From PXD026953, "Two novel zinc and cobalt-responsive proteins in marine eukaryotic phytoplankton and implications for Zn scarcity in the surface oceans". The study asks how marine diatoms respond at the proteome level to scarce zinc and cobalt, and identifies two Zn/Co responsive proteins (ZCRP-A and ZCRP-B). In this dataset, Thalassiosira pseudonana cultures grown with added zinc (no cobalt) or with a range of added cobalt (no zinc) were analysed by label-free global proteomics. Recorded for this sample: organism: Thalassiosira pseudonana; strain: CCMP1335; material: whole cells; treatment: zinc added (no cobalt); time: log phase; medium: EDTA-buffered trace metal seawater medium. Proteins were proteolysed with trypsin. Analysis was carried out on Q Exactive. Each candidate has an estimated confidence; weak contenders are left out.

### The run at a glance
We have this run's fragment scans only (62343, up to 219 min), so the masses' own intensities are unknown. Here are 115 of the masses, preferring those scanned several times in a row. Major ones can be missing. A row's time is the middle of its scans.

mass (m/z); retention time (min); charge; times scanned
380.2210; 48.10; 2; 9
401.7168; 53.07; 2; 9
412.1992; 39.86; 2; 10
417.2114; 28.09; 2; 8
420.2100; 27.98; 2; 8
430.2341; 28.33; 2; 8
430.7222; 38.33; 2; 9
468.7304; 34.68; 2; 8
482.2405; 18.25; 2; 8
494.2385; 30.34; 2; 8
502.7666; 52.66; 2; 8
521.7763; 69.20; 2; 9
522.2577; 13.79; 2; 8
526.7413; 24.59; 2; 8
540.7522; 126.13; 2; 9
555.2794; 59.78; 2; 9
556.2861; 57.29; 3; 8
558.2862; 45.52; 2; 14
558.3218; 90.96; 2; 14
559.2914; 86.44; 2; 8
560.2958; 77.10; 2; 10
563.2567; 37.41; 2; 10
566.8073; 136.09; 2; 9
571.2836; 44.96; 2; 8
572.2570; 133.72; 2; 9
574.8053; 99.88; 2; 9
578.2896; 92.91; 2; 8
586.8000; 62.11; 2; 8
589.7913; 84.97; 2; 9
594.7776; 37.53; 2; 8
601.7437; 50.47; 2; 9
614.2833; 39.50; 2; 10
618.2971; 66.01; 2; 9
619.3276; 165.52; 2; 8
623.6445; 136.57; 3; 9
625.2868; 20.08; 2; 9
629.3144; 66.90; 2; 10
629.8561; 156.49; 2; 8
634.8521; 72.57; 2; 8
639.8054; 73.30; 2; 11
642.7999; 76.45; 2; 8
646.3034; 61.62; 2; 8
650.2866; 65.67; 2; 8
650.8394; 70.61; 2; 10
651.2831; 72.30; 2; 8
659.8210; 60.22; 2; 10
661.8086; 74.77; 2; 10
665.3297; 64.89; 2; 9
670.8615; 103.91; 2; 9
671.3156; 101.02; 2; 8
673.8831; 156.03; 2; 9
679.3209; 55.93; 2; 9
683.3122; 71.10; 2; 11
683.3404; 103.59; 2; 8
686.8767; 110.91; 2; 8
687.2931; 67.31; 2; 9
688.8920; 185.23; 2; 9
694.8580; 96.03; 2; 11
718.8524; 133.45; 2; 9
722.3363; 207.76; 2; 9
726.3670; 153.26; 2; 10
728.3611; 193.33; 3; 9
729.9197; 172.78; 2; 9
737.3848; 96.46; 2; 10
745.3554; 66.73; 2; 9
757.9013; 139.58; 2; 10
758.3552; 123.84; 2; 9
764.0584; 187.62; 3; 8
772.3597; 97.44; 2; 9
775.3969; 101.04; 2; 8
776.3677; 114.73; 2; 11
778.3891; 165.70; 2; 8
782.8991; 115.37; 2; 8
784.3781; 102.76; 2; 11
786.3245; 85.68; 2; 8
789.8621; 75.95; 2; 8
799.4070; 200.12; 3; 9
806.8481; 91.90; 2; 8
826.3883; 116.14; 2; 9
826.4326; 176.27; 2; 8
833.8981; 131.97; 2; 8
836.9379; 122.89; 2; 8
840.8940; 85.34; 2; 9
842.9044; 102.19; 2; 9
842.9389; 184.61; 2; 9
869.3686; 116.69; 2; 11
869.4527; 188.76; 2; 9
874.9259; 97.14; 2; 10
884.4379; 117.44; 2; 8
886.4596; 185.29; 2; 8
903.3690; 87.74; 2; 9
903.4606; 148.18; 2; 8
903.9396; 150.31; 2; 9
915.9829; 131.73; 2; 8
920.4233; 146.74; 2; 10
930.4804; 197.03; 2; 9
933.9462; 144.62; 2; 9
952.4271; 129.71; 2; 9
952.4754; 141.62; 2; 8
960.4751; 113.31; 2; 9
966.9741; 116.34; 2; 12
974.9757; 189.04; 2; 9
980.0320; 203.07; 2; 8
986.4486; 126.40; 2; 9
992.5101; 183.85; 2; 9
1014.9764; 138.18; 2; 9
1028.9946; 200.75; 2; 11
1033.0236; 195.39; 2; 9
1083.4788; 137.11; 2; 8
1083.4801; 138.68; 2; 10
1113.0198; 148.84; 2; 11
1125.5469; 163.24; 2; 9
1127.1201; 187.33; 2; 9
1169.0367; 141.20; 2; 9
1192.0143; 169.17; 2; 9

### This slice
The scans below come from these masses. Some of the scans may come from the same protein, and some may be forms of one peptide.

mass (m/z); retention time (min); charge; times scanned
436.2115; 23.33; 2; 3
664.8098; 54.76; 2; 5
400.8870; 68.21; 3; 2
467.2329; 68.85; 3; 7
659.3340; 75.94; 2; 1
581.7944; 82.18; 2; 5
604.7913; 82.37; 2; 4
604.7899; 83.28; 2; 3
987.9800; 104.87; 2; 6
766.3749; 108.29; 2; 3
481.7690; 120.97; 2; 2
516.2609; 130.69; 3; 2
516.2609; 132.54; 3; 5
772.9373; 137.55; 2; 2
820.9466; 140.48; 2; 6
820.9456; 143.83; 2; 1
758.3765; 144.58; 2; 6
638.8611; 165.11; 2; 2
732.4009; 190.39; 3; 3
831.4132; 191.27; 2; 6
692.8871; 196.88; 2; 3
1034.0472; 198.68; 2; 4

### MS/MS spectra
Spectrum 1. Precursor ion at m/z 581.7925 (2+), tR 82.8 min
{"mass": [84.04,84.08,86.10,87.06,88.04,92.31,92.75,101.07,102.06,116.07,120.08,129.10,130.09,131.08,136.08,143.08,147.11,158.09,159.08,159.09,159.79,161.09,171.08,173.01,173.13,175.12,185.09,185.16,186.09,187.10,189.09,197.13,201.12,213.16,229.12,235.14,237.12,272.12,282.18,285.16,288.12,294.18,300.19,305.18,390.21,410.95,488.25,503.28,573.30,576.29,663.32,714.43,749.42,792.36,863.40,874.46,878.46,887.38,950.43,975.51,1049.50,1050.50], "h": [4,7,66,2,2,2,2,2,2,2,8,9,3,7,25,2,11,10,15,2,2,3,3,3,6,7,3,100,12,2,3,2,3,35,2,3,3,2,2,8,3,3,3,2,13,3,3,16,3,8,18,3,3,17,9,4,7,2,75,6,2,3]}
Top candidate: LVSAESWGTGR [90%]
From: RL4e, ribosomal protein 4e 60S large ribosomal subunit (RL4e, B8C239, Thalassiosira pseudonana)
Annotation: 84.04 imm. E-H2O, 86.10 imm. L/I, 102.06 imm. E, 131.08 internal SA-CO, 158.09 y1-NH3, 159.08 internal SA, 175.12 y1, 185.16 a2, 213.16 b2, 282.18 b3-H2O, 288.12 internal SAE, 300.19 b3, 390.21 y4, 576.29 y5, 663.32 y6, 792.36 y7, 863.40 y8, 950.43 y9, 1049.50 y10

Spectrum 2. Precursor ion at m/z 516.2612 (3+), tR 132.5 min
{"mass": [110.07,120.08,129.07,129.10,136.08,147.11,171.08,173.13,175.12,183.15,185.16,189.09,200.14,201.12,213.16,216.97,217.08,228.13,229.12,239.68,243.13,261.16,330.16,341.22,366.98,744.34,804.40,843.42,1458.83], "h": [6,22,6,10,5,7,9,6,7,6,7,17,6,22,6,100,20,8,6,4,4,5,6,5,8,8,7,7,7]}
Top candidate: TDIVQFVHTNMNK [99%]
From: RL4e, ribosomal protein 4e 60S large ribosomal subunit (RL4e, B8C239, Thalassiosira pseudonana)
Annotation: 110.07 imm. H, 120.08 imm. F, 129.10 y1-H2O, 147.11 y1, 189.09 a2, 217.08 b2, 261.16 y2, 330.16 b3, 341.22 internal IVQ, 744.34 y6, 843.42 y7

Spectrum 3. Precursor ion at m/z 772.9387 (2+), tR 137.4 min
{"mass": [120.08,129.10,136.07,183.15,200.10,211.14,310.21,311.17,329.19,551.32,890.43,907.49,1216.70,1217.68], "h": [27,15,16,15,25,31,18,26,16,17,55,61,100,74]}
Top candidate: ISQPLVLQDGLAYK [60%]
From: Carbamoyl-phosphate synthase (glutamine-hydrolyzing) (THAPSDRAFT_24248, B8C8T5, Thalassiosira pseudonana), if the peptide is right
Annotation: 129.10 y1-H2O, 136.07 imm. Y, 183.15 internal PL-CO, 211.14 internal PL, 310.21 internal PLV, 311.17 b3-H2O, 329.19 b3, 551.32 y5, 907.49 y8, 1216.70 y11, 1217.68 b12-H2O

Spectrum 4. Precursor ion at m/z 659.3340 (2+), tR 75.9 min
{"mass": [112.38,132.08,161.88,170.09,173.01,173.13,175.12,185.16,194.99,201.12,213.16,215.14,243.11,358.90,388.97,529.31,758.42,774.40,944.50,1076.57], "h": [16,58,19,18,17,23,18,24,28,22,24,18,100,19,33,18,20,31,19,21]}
Top candidate: NQMSVQTPGSLR [90%]
From: Rhodanese domain-containing protein (THAPSDRAFT_7704, B8C7A2, Thalassiosira pseudonana)
Annotation: 175.12 y1, 243.11 b2, 529.31 y5, 758.42 y7, 944.50 y9

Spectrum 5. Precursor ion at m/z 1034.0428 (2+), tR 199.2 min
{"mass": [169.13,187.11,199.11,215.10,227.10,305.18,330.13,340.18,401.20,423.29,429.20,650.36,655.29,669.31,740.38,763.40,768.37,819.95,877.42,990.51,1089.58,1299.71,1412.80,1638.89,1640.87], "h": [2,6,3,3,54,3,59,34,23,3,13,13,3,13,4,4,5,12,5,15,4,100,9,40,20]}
Top candidate: VDDVPEIPLVLDNTLESAK [99%]
From: RL4e, ribosomal protein 4e 60S large ribosomal subunit (RL4e, B8C239, Thalassiosira pseudonana)
Annotation: 187.11 a2, 199.11 internal PE-CO, 215.10 b2, 227.10 internal PE, 305.18 y3, 330.13 b3, 340.18 internal PEI, 401.20 a4, 429.20 b4, 650.36 y12(2+), 655.29 b6, 740.38 a7, 768.37 b7, 819.95 y15(2+), 877.42 y8, 990.51 y9, 1089.58 y10, 1299.71 y12, 1412.80 y13, 1638.89 y15

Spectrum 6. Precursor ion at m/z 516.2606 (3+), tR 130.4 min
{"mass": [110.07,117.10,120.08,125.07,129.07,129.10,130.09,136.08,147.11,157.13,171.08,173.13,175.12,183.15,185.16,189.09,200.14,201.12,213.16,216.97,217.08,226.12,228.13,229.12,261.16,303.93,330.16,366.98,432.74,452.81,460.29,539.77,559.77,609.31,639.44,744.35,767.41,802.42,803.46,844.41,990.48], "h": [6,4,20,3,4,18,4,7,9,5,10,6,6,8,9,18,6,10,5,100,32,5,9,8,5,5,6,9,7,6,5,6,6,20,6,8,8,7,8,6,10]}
The same precursor as scan 2, but 2 min earlier. Shared peaks include scan 2's b2, b3, y1, y2 and y6.
Top candidate: TDIVQFVHTNMNK [99%]
From: RL4e, ribosomal protein 4e 60S large ribosomal subunit (RL4e, B8C239, Thalassiosira pseudonana)
Annotation: 110.07 imm. H, 120.08 imm. F, 129.10 y1-H2O, 130.09 y1-NH3, 147.11 y1, 189.09 a2, 217.08 b2, 261.16 y2, 330.16 b3, 559.77 y9(2+), 609.31 y10(2+), 744.35 y6, 990.48 y8

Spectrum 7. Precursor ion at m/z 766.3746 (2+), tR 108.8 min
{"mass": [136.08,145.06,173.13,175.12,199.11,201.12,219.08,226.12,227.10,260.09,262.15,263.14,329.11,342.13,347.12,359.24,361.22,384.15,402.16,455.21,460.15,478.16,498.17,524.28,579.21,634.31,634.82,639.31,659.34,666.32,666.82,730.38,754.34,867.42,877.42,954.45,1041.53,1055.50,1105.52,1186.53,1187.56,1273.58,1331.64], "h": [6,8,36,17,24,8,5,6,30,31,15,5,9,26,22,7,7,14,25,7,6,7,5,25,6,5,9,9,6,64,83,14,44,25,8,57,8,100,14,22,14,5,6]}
Top candidate: SIPEDLM[Oxidation]ANADLAR [99%]
From: RL4e, ribosomal protein 4e 60S large ribosomal subunit (RL4e, B8C239, Thalassiosira pseudonana)
Annotation: 173.13 a2, 175.12 y1, 201.12 b2, 342.13 internal PED, 359.24 y3, 455.21 internal IPED, 634.31 y12-CH4SO(2+), 659.34 y6, 666.32 y12(2+), 666.82 y12(2+) iso1, 730.38 y7, 877.42 y8, 1041.53 y10-CH4SO, 1105.52 y10
Apparently also in the isolation window: SGDSMTSLDDYVSR [z=2] - 145.06 b2, 260.09 b3, 262.15 y2, 347.12 b4, 361.22 y3, 478.16 b5, 524.28 y4, 579.21 b6, 639.31 y5, 754.34 y6, 867.42 y7, 954.45 y8, 1055.50 y9, 1186.53 y10

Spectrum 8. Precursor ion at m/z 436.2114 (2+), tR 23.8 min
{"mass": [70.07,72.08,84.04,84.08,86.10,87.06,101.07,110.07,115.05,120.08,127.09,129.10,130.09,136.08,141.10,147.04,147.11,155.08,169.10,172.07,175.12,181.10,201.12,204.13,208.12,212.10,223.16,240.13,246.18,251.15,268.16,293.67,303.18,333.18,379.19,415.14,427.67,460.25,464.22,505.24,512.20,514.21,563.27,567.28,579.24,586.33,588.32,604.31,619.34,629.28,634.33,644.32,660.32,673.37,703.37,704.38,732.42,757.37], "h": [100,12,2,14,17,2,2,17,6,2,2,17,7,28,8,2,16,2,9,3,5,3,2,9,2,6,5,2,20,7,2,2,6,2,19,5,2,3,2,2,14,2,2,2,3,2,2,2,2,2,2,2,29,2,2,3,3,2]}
Top candidate: GGPPSDDVK [99%]
From: RL12, ribosomal protein 11 60S large ribosomal subunit (RL12, B8BTS3, Thalassiosira pseudonana)
Annotation: 70.07 imm. P, 72.08 imm. V, 84.08 imm. K-NH3, 87.06 a2, 115.05 b2, 127.09 internal GP-CO, 129.10 y1-H2O, 130.09 y1-NH3, 147.11 y1, 155.08 internal GP, 212.10 b3, 246.18 y2, 379.19 y7(2+), 512.20 internal PPSDD, 514.21 internal PSDDV, 563.27 y5, 660.32 y6, 757.37 y7

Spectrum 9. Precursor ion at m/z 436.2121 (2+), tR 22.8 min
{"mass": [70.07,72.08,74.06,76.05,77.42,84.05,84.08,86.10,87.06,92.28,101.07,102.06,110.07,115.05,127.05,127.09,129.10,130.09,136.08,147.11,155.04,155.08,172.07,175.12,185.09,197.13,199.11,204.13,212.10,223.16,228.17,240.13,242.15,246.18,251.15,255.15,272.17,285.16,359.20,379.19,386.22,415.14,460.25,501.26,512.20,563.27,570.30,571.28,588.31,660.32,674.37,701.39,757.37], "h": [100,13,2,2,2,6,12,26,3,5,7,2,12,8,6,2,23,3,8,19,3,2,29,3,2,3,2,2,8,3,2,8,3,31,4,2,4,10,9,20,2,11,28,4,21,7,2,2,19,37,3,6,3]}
Same precursor as scan 8. The peaks in common include scan 8's b2, b3, y1, y2, y5, y6, y7 and y7(2+).
Top candidate: GGPPSDDVK [99%]
From: RL12, ribosomal protein 11 60S large ribosomal subunit (RL12, B8BTS3, Thalassiosira pseudonana)
Annotation: 70.07 imm. P, 72.08 imm. V, 84.08 imm. K-NH3, 87.06 a2, 115.05 b2, 127.09 internal GP-CO, 129.10 y1-H2O, 130.09 y1-NH3, 147.11 y1, 155.08 internal GP, 185.09 internal PS, 212.10 b3, 228.17 y2-H2O, 246.18 y2, 379.19 y7(2+), 415.14 internal PSDD, 512.20 internal PPSDD, 563.27 y5, 660.32 y6, 757.37 y7

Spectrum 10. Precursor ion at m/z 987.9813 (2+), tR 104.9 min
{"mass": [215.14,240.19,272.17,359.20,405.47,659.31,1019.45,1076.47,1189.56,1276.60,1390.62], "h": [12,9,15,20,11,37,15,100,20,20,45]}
Top candidate: EILGTANSIGC[Carbamidomethyl]TVNGESPR [90%]
From: RL12, ribosomal protein 11 60S large ribosomal subunit (RL12, B8BTS3, Thalassiosira pseudonana)
Annotation: 215.14 a2, 272.17 y2, 359.20 y3, 659.31 y6, 1019.45 y9, 1076.47 y10, 1189.56 y11, 1276.60 y12, 1390.62 y13

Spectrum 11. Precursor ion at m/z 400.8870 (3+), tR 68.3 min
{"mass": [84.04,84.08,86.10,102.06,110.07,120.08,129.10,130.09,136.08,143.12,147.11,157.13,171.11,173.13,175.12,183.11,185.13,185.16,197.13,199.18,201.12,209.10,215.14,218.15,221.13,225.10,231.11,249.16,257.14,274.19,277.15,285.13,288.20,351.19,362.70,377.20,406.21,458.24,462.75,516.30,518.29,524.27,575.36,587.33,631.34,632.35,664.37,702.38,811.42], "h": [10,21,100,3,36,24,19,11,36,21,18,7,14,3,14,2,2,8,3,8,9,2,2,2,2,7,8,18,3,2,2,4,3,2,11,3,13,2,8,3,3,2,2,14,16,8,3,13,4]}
Top candidate: LYISHAQVNR [98%]
From: RL17, ribosomal protein 17-like 60S large ribosomal subunit (RL17, B8BY08, Thalassiosira pseudonana)
Annotation: 84.04 imm. Q-NH3, 86.10 imm. L/I, 110.07 imm. H, 136.08 imm. Y, 173.13 internal IS-CO, 175.12 y1, 183.11 internal IS-H2O, 201.12 internal IS, 209.10 internal HA, 225.10 internal SH, 249.16 a2, 277.15 b2, 362.70 y6(2+), 406.21 y7(2+), 462.75 y8(2+), 516.30 y4, 587.33 y5, 811.42 y7

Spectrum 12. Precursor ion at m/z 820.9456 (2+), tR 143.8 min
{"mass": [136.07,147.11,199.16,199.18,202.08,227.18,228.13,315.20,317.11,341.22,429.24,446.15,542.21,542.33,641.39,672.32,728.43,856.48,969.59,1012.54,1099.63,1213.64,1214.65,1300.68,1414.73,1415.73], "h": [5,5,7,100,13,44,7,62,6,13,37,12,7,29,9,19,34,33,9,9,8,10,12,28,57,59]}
Top candidate: IINSDEIQSVLNPAK [99%]
From: RL4e, ribosomal protein 4e 60S large ribosomal subunit (RL4e, B8C239, Thalassiosira pseudonana)
Annotation: 147.11 y1, 199.18 a2, 202.08 internal NS, 227.18 b2, 228.13 internal IN, 315.20 y3, 317.11 internal NSD, 341.22 b3, 429.24 y4, 446.15 internal NSDE, 542.33 y5, 641.39 y6, 672.32 b6, 728.43 y7, 856.48 y8, 1213.64 y11, 1214.65 y11 iso1, 1300.68 y12, 1414.73 y13, 1415.73 y13 iso1

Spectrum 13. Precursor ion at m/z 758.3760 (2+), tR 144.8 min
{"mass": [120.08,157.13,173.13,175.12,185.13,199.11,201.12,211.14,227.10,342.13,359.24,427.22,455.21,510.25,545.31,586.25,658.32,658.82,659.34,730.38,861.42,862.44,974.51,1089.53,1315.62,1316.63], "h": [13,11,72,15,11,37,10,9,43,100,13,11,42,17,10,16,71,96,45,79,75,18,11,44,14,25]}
Compared with scan 7, the neutral mass is about 16.00 Da lighter. Shared peaks include that scan's b2, y1, y3, y6 and y7. Shifted by that mass, divided by the ion's charge: scan 7's y8 to 861.42, y10 to 1089.53, y12(2+) to 658.32.
Top candidate: SIPEDLMANADLAR [99%]
From: RL4e, ribosomal protein 4e 60S large ribosomal subunit (RL4e, B8C239, Thalassiosira pseudonana)
Annotation: 157.13 internal LA-CO, 173.13 a2, 175.12 y1, 185.13 internal LA, 199.11 internal PE-CO, 201.12 b2, 211.14 internal IP, 227.10 internal PE, 342.13 internal PED, 359.24 y3, 427.22 b4, 455.21 internal IPED, 545.31 y5, 586.25 internal PEDLM, 658.32 y12(2+), 659.34 y6, 730.38 y7, 861.42 y8, 974.51 y9, 1089.53 y10, 1315.62 y12

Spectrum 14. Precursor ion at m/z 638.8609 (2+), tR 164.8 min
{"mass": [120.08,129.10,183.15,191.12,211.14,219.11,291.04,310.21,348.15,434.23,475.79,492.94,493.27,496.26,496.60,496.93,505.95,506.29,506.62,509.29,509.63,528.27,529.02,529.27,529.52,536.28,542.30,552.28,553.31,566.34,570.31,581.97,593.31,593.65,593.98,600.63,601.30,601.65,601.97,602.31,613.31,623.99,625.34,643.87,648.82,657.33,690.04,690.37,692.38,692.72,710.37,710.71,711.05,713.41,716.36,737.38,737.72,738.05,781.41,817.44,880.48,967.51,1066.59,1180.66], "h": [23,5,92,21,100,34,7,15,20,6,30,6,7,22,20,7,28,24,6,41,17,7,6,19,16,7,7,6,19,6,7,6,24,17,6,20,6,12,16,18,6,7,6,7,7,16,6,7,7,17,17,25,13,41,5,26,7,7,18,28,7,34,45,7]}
Top candidate: PLVSVFSLTGEK [85%]
From: RL4e, ribosomal protein 4e 60S large ribosomal subunit (RL4e, B8C239, Thalassiosira pseudonana)
Annotation: 120.08 imm. F, 129.10 y1-H2O, 183.15 a2, 211.14 b2, 310.21 b3, 434.23 y4, 781.41 y7, 880.48 y8, 967.51 y9, 1066.59 y10

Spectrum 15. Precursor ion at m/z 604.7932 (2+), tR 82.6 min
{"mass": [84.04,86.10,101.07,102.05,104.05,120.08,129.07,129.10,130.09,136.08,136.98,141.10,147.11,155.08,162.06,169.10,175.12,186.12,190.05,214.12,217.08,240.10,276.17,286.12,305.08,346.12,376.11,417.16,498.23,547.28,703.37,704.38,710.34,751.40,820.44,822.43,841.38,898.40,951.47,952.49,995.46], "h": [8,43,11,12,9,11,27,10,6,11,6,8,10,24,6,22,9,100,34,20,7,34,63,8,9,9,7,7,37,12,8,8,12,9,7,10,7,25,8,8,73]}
Top candidate: NVPGMYGVDTR [90%]
From: Carbamoyl-phosphate synthase (glutamine-hydrolyzing) (THAPSDRAFT_24248, B8C8T5, Thalassiosira pseudonana)
Annotation: 104.05 imm. M, 136.08 imm. Y, 155.08 internal PG, 175.12 y1, 186.12 a2, 214.12 b2, 217.08 internal DT, 276.17 y2, 286.12 internal PGM, 498.23 y9(2+), 547.28 y5, 710.34 y6, 841.38 y7, 898.40 y8, 995.46 y9

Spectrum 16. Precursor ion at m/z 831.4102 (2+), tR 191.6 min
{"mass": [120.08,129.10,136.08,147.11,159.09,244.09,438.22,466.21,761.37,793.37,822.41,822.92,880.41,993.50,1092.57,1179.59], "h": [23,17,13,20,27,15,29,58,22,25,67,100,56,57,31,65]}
Top candidate: QPAWSVLSSMEEAVK [90%]
From: Carbamoyl-phosphate synthase (glutamine-hydrolyzing) (THAPSDRAFT_24248, B8C8T5, Thalassiosira pseudonana)
Annotation: 129.10 y1-H2O, 147.11 y1, 159.09 imm. W, 466.21 b4-NH3, 793.37 y7, 822.41 parent-H2O(2+), 822.92 parent-NH3(2+), 880.41 y8, 993.50 y9, 1092.57 y10, 1179.59 y11

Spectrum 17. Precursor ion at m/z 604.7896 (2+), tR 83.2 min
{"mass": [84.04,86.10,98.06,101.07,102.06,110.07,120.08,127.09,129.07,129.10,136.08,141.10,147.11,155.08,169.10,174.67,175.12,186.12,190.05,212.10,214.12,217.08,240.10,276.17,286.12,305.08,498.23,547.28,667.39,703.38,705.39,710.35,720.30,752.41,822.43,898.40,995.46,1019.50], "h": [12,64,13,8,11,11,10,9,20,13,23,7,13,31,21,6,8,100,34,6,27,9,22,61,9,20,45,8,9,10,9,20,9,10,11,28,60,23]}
The same precursor as scan 15. The peaks in common include scan 15's b2, y1, y2, y5, y6, y8, y9 and y9(2+).
Top candidate: NVPGMYGVDTR [99%]
From: Carbamoyl-phosphate synthase (glutamine-hydrolyzing) (THAPSDRAFT_24248, B8C8T5, Thalassiosira pseudonana)
Annotation: 127.09 internal PG-CO, 136.08 imm. Y, 155.08 internal PG, 175.12 y1, 186.12 a2, 214.12 b2, 217.08 internal DT, 276.17 y2, 286.12 internal PGM, 498.23 y9(2+), 547.28 y5, 710.35 y6, 898.40 y8, 995.46 y9

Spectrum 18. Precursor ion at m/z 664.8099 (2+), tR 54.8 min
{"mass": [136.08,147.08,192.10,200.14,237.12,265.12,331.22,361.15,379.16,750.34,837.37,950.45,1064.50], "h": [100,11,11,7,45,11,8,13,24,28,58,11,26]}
Top candidate: YTNLSGQEGTMK [90%]
From: Carbamoyl-phosphate synthase (glutamine-hydrolyzing) (THAPSDRAFT_24248, B8C8T5, Thalassiosira pseudonana)
Annotation: 136.08 imm. Y, 237.12 a2, 265.12 b2, 361.15 b3-H2O, 379.16 b3, 750.34 y7, 837.37 y8, 950.45 y9, 1064.50 y10

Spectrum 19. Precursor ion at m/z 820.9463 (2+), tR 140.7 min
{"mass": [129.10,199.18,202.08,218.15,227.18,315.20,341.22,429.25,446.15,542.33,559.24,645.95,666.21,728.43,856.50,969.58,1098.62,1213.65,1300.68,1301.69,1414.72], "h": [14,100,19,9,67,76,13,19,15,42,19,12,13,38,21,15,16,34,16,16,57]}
Same precursor as scan 12, but 3 min earlier. The peaks in common include scan 12's y3, y4, y5, y7, y8, y11, y12 and y13.
Top candidate: IINSDEIQSVLNPAK [98%]
From: RL4e, ribosomal protein 4e 60S large ribosomal subunit (RL4e, B8C239, Thalassiosira pseudonana)
Annotation: 129.10 y1-H2O, 199.18 a2, 202.08 internal NS, 218.15 y2, 227.18 b2, 315.20 y3, 341.22 b3, 429.25 y4, 446.15 internal NSDE, 542.33 y5, 728.43 y7, 856.50 y8, 969.58 y9, 1098.62 y10, 1213.65 y11, 1300.68 y12, 1301.69 y12 iso1, 1414.72 y13

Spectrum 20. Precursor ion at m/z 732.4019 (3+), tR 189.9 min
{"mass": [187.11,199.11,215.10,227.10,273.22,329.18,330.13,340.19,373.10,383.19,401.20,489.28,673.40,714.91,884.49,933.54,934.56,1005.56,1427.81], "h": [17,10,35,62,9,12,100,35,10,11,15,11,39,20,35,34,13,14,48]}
Relative to scan 5, this peptide measures about 128.11 Da heavier. Shared peaks include that scan's b2 and b3. Shifted by that mass: scan 5's y12 to 1427.81 (y13 here).
Top candidate: VDDVPEIPLVLDNTLESAKK [60%]
From: RL4e, ribosomal protein 4e 60S large ribosomal subunit (RL4e, B8C239, Thalassiosira pseudonana), if the peptide is right
Annotation: 187.11 a2, 199.11 internal PE-CO, 215.10 b2, 227.10 internal PE, 329.18 internal NTL, 330.13 b3, 340.19 internal PEI, 401.20 internal LESA, 933.54 y17(2+), 1427.81 y13

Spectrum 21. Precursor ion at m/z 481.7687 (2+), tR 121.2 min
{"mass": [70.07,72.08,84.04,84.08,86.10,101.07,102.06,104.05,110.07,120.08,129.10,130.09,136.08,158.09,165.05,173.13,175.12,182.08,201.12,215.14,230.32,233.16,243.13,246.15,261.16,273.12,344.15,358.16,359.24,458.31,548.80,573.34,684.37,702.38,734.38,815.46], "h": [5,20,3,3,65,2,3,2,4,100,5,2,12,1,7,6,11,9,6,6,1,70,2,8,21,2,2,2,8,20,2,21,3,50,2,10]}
Top candidate: FLEDVLAR [99%]
From: RL17, ribosomal protein 17-like 60S large ribosomal subunit (RL17, B8BY08, Thalassiosira pseudonana)
Annotation: 72.08 imm. V, 84.04 imm. E-H2O, 86.10 imm. L/I, 102.06 imm. E, 120.08 imm. F, 158.09 y1-NH3, 175.12 y1, 215.14 internal LE-CO, 233.16 a2, 243.13 internal LE, 246.15 y2, 261.16 b2, 344.15 internal EDV, 358.16 internal LED, 359.24 y3, 458.31 y4, 573.34 y5, 684.37 y6-H2O, 702.38 y6, 815.46 y7

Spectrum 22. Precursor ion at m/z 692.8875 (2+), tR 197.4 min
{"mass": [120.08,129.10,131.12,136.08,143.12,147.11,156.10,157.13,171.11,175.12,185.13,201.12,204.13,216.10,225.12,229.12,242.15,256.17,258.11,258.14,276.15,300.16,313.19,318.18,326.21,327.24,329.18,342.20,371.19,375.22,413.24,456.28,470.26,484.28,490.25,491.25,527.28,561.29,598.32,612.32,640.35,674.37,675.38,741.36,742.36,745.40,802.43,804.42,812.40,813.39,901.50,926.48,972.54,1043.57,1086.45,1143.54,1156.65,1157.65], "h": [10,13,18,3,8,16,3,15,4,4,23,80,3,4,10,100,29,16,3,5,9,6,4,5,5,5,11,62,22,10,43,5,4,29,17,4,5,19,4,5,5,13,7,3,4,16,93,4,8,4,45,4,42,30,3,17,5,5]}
Top candidate: DILAAVGALADVEK [99%]
From: RL4e, ribosomal protein 4e 60S large ribosomal subunit (RL4e, B8C239, Thalassiosira pseudonana)
Annotation: 129.10 y1-H2O, 143.12 internal AV-CO, 147.11 y1, 157.13 internal LA-CO, 171.11 internal AV, 185.13 internal LA, 201.12 a2, 229.12 b2, 242.15 internal AAV, 256.17 internal LAA, 258.14 y2-H2O, 276.15 y2, 300.16 internal LAD, 313.19 internal GALA, 342.20 b3, 371.19 internal ALAD, 375.22 y3, 413.24 b4, 456.28 a5, 484.28 b5, 490.25 y4, 561.29 y5, 674.37 y6, 745.40 y7, 802.43 y8, 901.50 y9, 972.54 y10, 1043.57 y11, 1156.65 y12, 1157.65 y12 iso1

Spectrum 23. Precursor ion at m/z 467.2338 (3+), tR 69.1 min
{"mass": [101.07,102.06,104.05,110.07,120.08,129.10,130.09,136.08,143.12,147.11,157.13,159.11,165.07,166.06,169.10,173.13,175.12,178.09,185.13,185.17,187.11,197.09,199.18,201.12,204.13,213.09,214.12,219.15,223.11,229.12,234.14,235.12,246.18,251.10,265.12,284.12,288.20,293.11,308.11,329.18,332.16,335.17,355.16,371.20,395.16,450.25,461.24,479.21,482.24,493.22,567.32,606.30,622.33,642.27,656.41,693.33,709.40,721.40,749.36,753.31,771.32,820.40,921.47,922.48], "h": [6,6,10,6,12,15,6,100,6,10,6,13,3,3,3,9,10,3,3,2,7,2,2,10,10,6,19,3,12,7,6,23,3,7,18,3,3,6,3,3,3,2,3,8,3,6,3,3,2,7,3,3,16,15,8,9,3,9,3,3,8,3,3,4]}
Top candidate: YSVEPDAAVPHSK [99%]
From: RL17, ribosomal protein 17-like 60S large ribosomal subunit (RL17, B8BY08, Thalassiosira pseudonana)
Annotation: 102.06 imm. E, 110.07 imm. H, 129.10 y1-H2O, 130.09 y1-NH3, 136.08 imm. Y, 147.11 y1, 223.11 a2, 234.14 y2, 251.10 b2, 284.12 internal PDA, 332.16 b3-H2O, 355.16 internal PDAA, 371.20 y3, 450.25 y4-H2O, 461.24 y9(2+), 479.21 b4, 567.32 y5, 709.40 y7, 921.47 y9, 922.48 y9 iso1

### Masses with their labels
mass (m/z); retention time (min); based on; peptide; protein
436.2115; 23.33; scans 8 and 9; GGPPSDDVK; RL12
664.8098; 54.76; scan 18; YTNLSGQEGTMK; Carbamoyl-phosphate synthase (glutamine-hydrolyzing) (B8C8T5)
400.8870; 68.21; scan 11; LYISHAQVNR; RL17
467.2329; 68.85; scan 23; YSVEPDAAVPHSK; RL17
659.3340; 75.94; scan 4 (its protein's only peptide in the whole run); NQMSVQTPGSLR; Rhodanese domain-containing protein (B8C7A2) (rests on one peptide)
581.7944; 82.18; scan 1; LVSAESWGTGR; RL4e
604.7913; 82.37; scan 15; NVPGMYGVDTR; Carbamoyl-phosphate synthase (glutamine-hydrolyzing) (B8C8T5)
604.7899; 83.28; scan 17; NVPGMYGVDTR; Carbamoyl-phosphate synthase (glutamine-hydrolyzing) (B8C8T5)
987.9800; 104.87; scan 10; EILGTANSIGC[Carbamidomethyl]TVNGESPR; RL12
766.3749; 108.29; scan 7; SIPEDLM[Oxidation]ANADLAR; RL4e
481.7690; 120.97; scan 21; FLEDVLAR; RL17
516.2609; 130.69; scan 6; TDIVQFVHTNMNK; RL4e
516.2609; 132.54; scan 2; TDIVQFVHTNMNK; RL4e
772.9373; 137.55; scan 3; ISQPLVLQDGLAYK (uncertain); Carbamoyl-phosphate synthase (glutamine-hydrolyzing) (B8C8T5), if the peptide is right
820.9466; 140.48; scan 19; IINSDEIQSVLNPAK; RL4e
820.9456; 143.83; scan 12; IINSDEIQSVLNPAK; RL4e
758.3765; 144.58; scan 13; SIPEDLMANADLAR; RL4e
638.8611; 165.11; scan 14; PLVSVFSLTGEK; RL4e
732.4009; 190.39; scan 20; VDDVPEIPLVLDNTLESAKK (uncertain); RL4e, if the peptide is right
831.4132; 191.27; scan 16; QPAWSVLSSMEEAVK; Carbamoyl-phosphate synthase (glutamine-hydrolyzing) (B8C8T5)
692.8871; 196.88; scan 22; DILAAVGALADVEK; RL4e
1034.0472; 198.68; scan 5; VDDVPEIPLVLDNTLESAK; RL4e

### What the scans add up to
- Scans 1, 2, 5, 6, 7, 12, 13, 14, 19 and 22: 7 peptides of RL4e, ribosomal protein 4e 60S large ribosomal subunit (RL4e, B8C239, Thalassiosira pseudonana). These scans cover residues 5-16, 32-44, 59-69, 142-160, 167-180 and 268-296 of its 378 residues. Scan 20 may belong here too.
- Scans 8, 9 and 10: 2 peptides of RL12, ribosomal protein 11 60S large ribosomal subunit (RL12, B8BTS3, Thalassiosira pseudonana). These scans cover residues 2-10 and 130-148 of its 164 residues.
- Scans 11, 21 and 23: 3 peptides of RL17, ribosomal protein 17-like 60S large ribosomal subunit (RL17, B8BY08, Thalassiosira pseudonana). These scans cover residues 4-16, 47-54 and 114-123 of its 161 residues.
- Scans 15, 16, 17 and 18: 3 peptides of Carbamoyl-phosphate synthase (glutamine-hydrolyzing) (THAPSDRAFT_24248, B8C8T5, Thalassiosira pseudonana). These scans cover residues 132-142, 905-916 and 1135-1149 of its 1535 residues. Scan 3 may belong here too.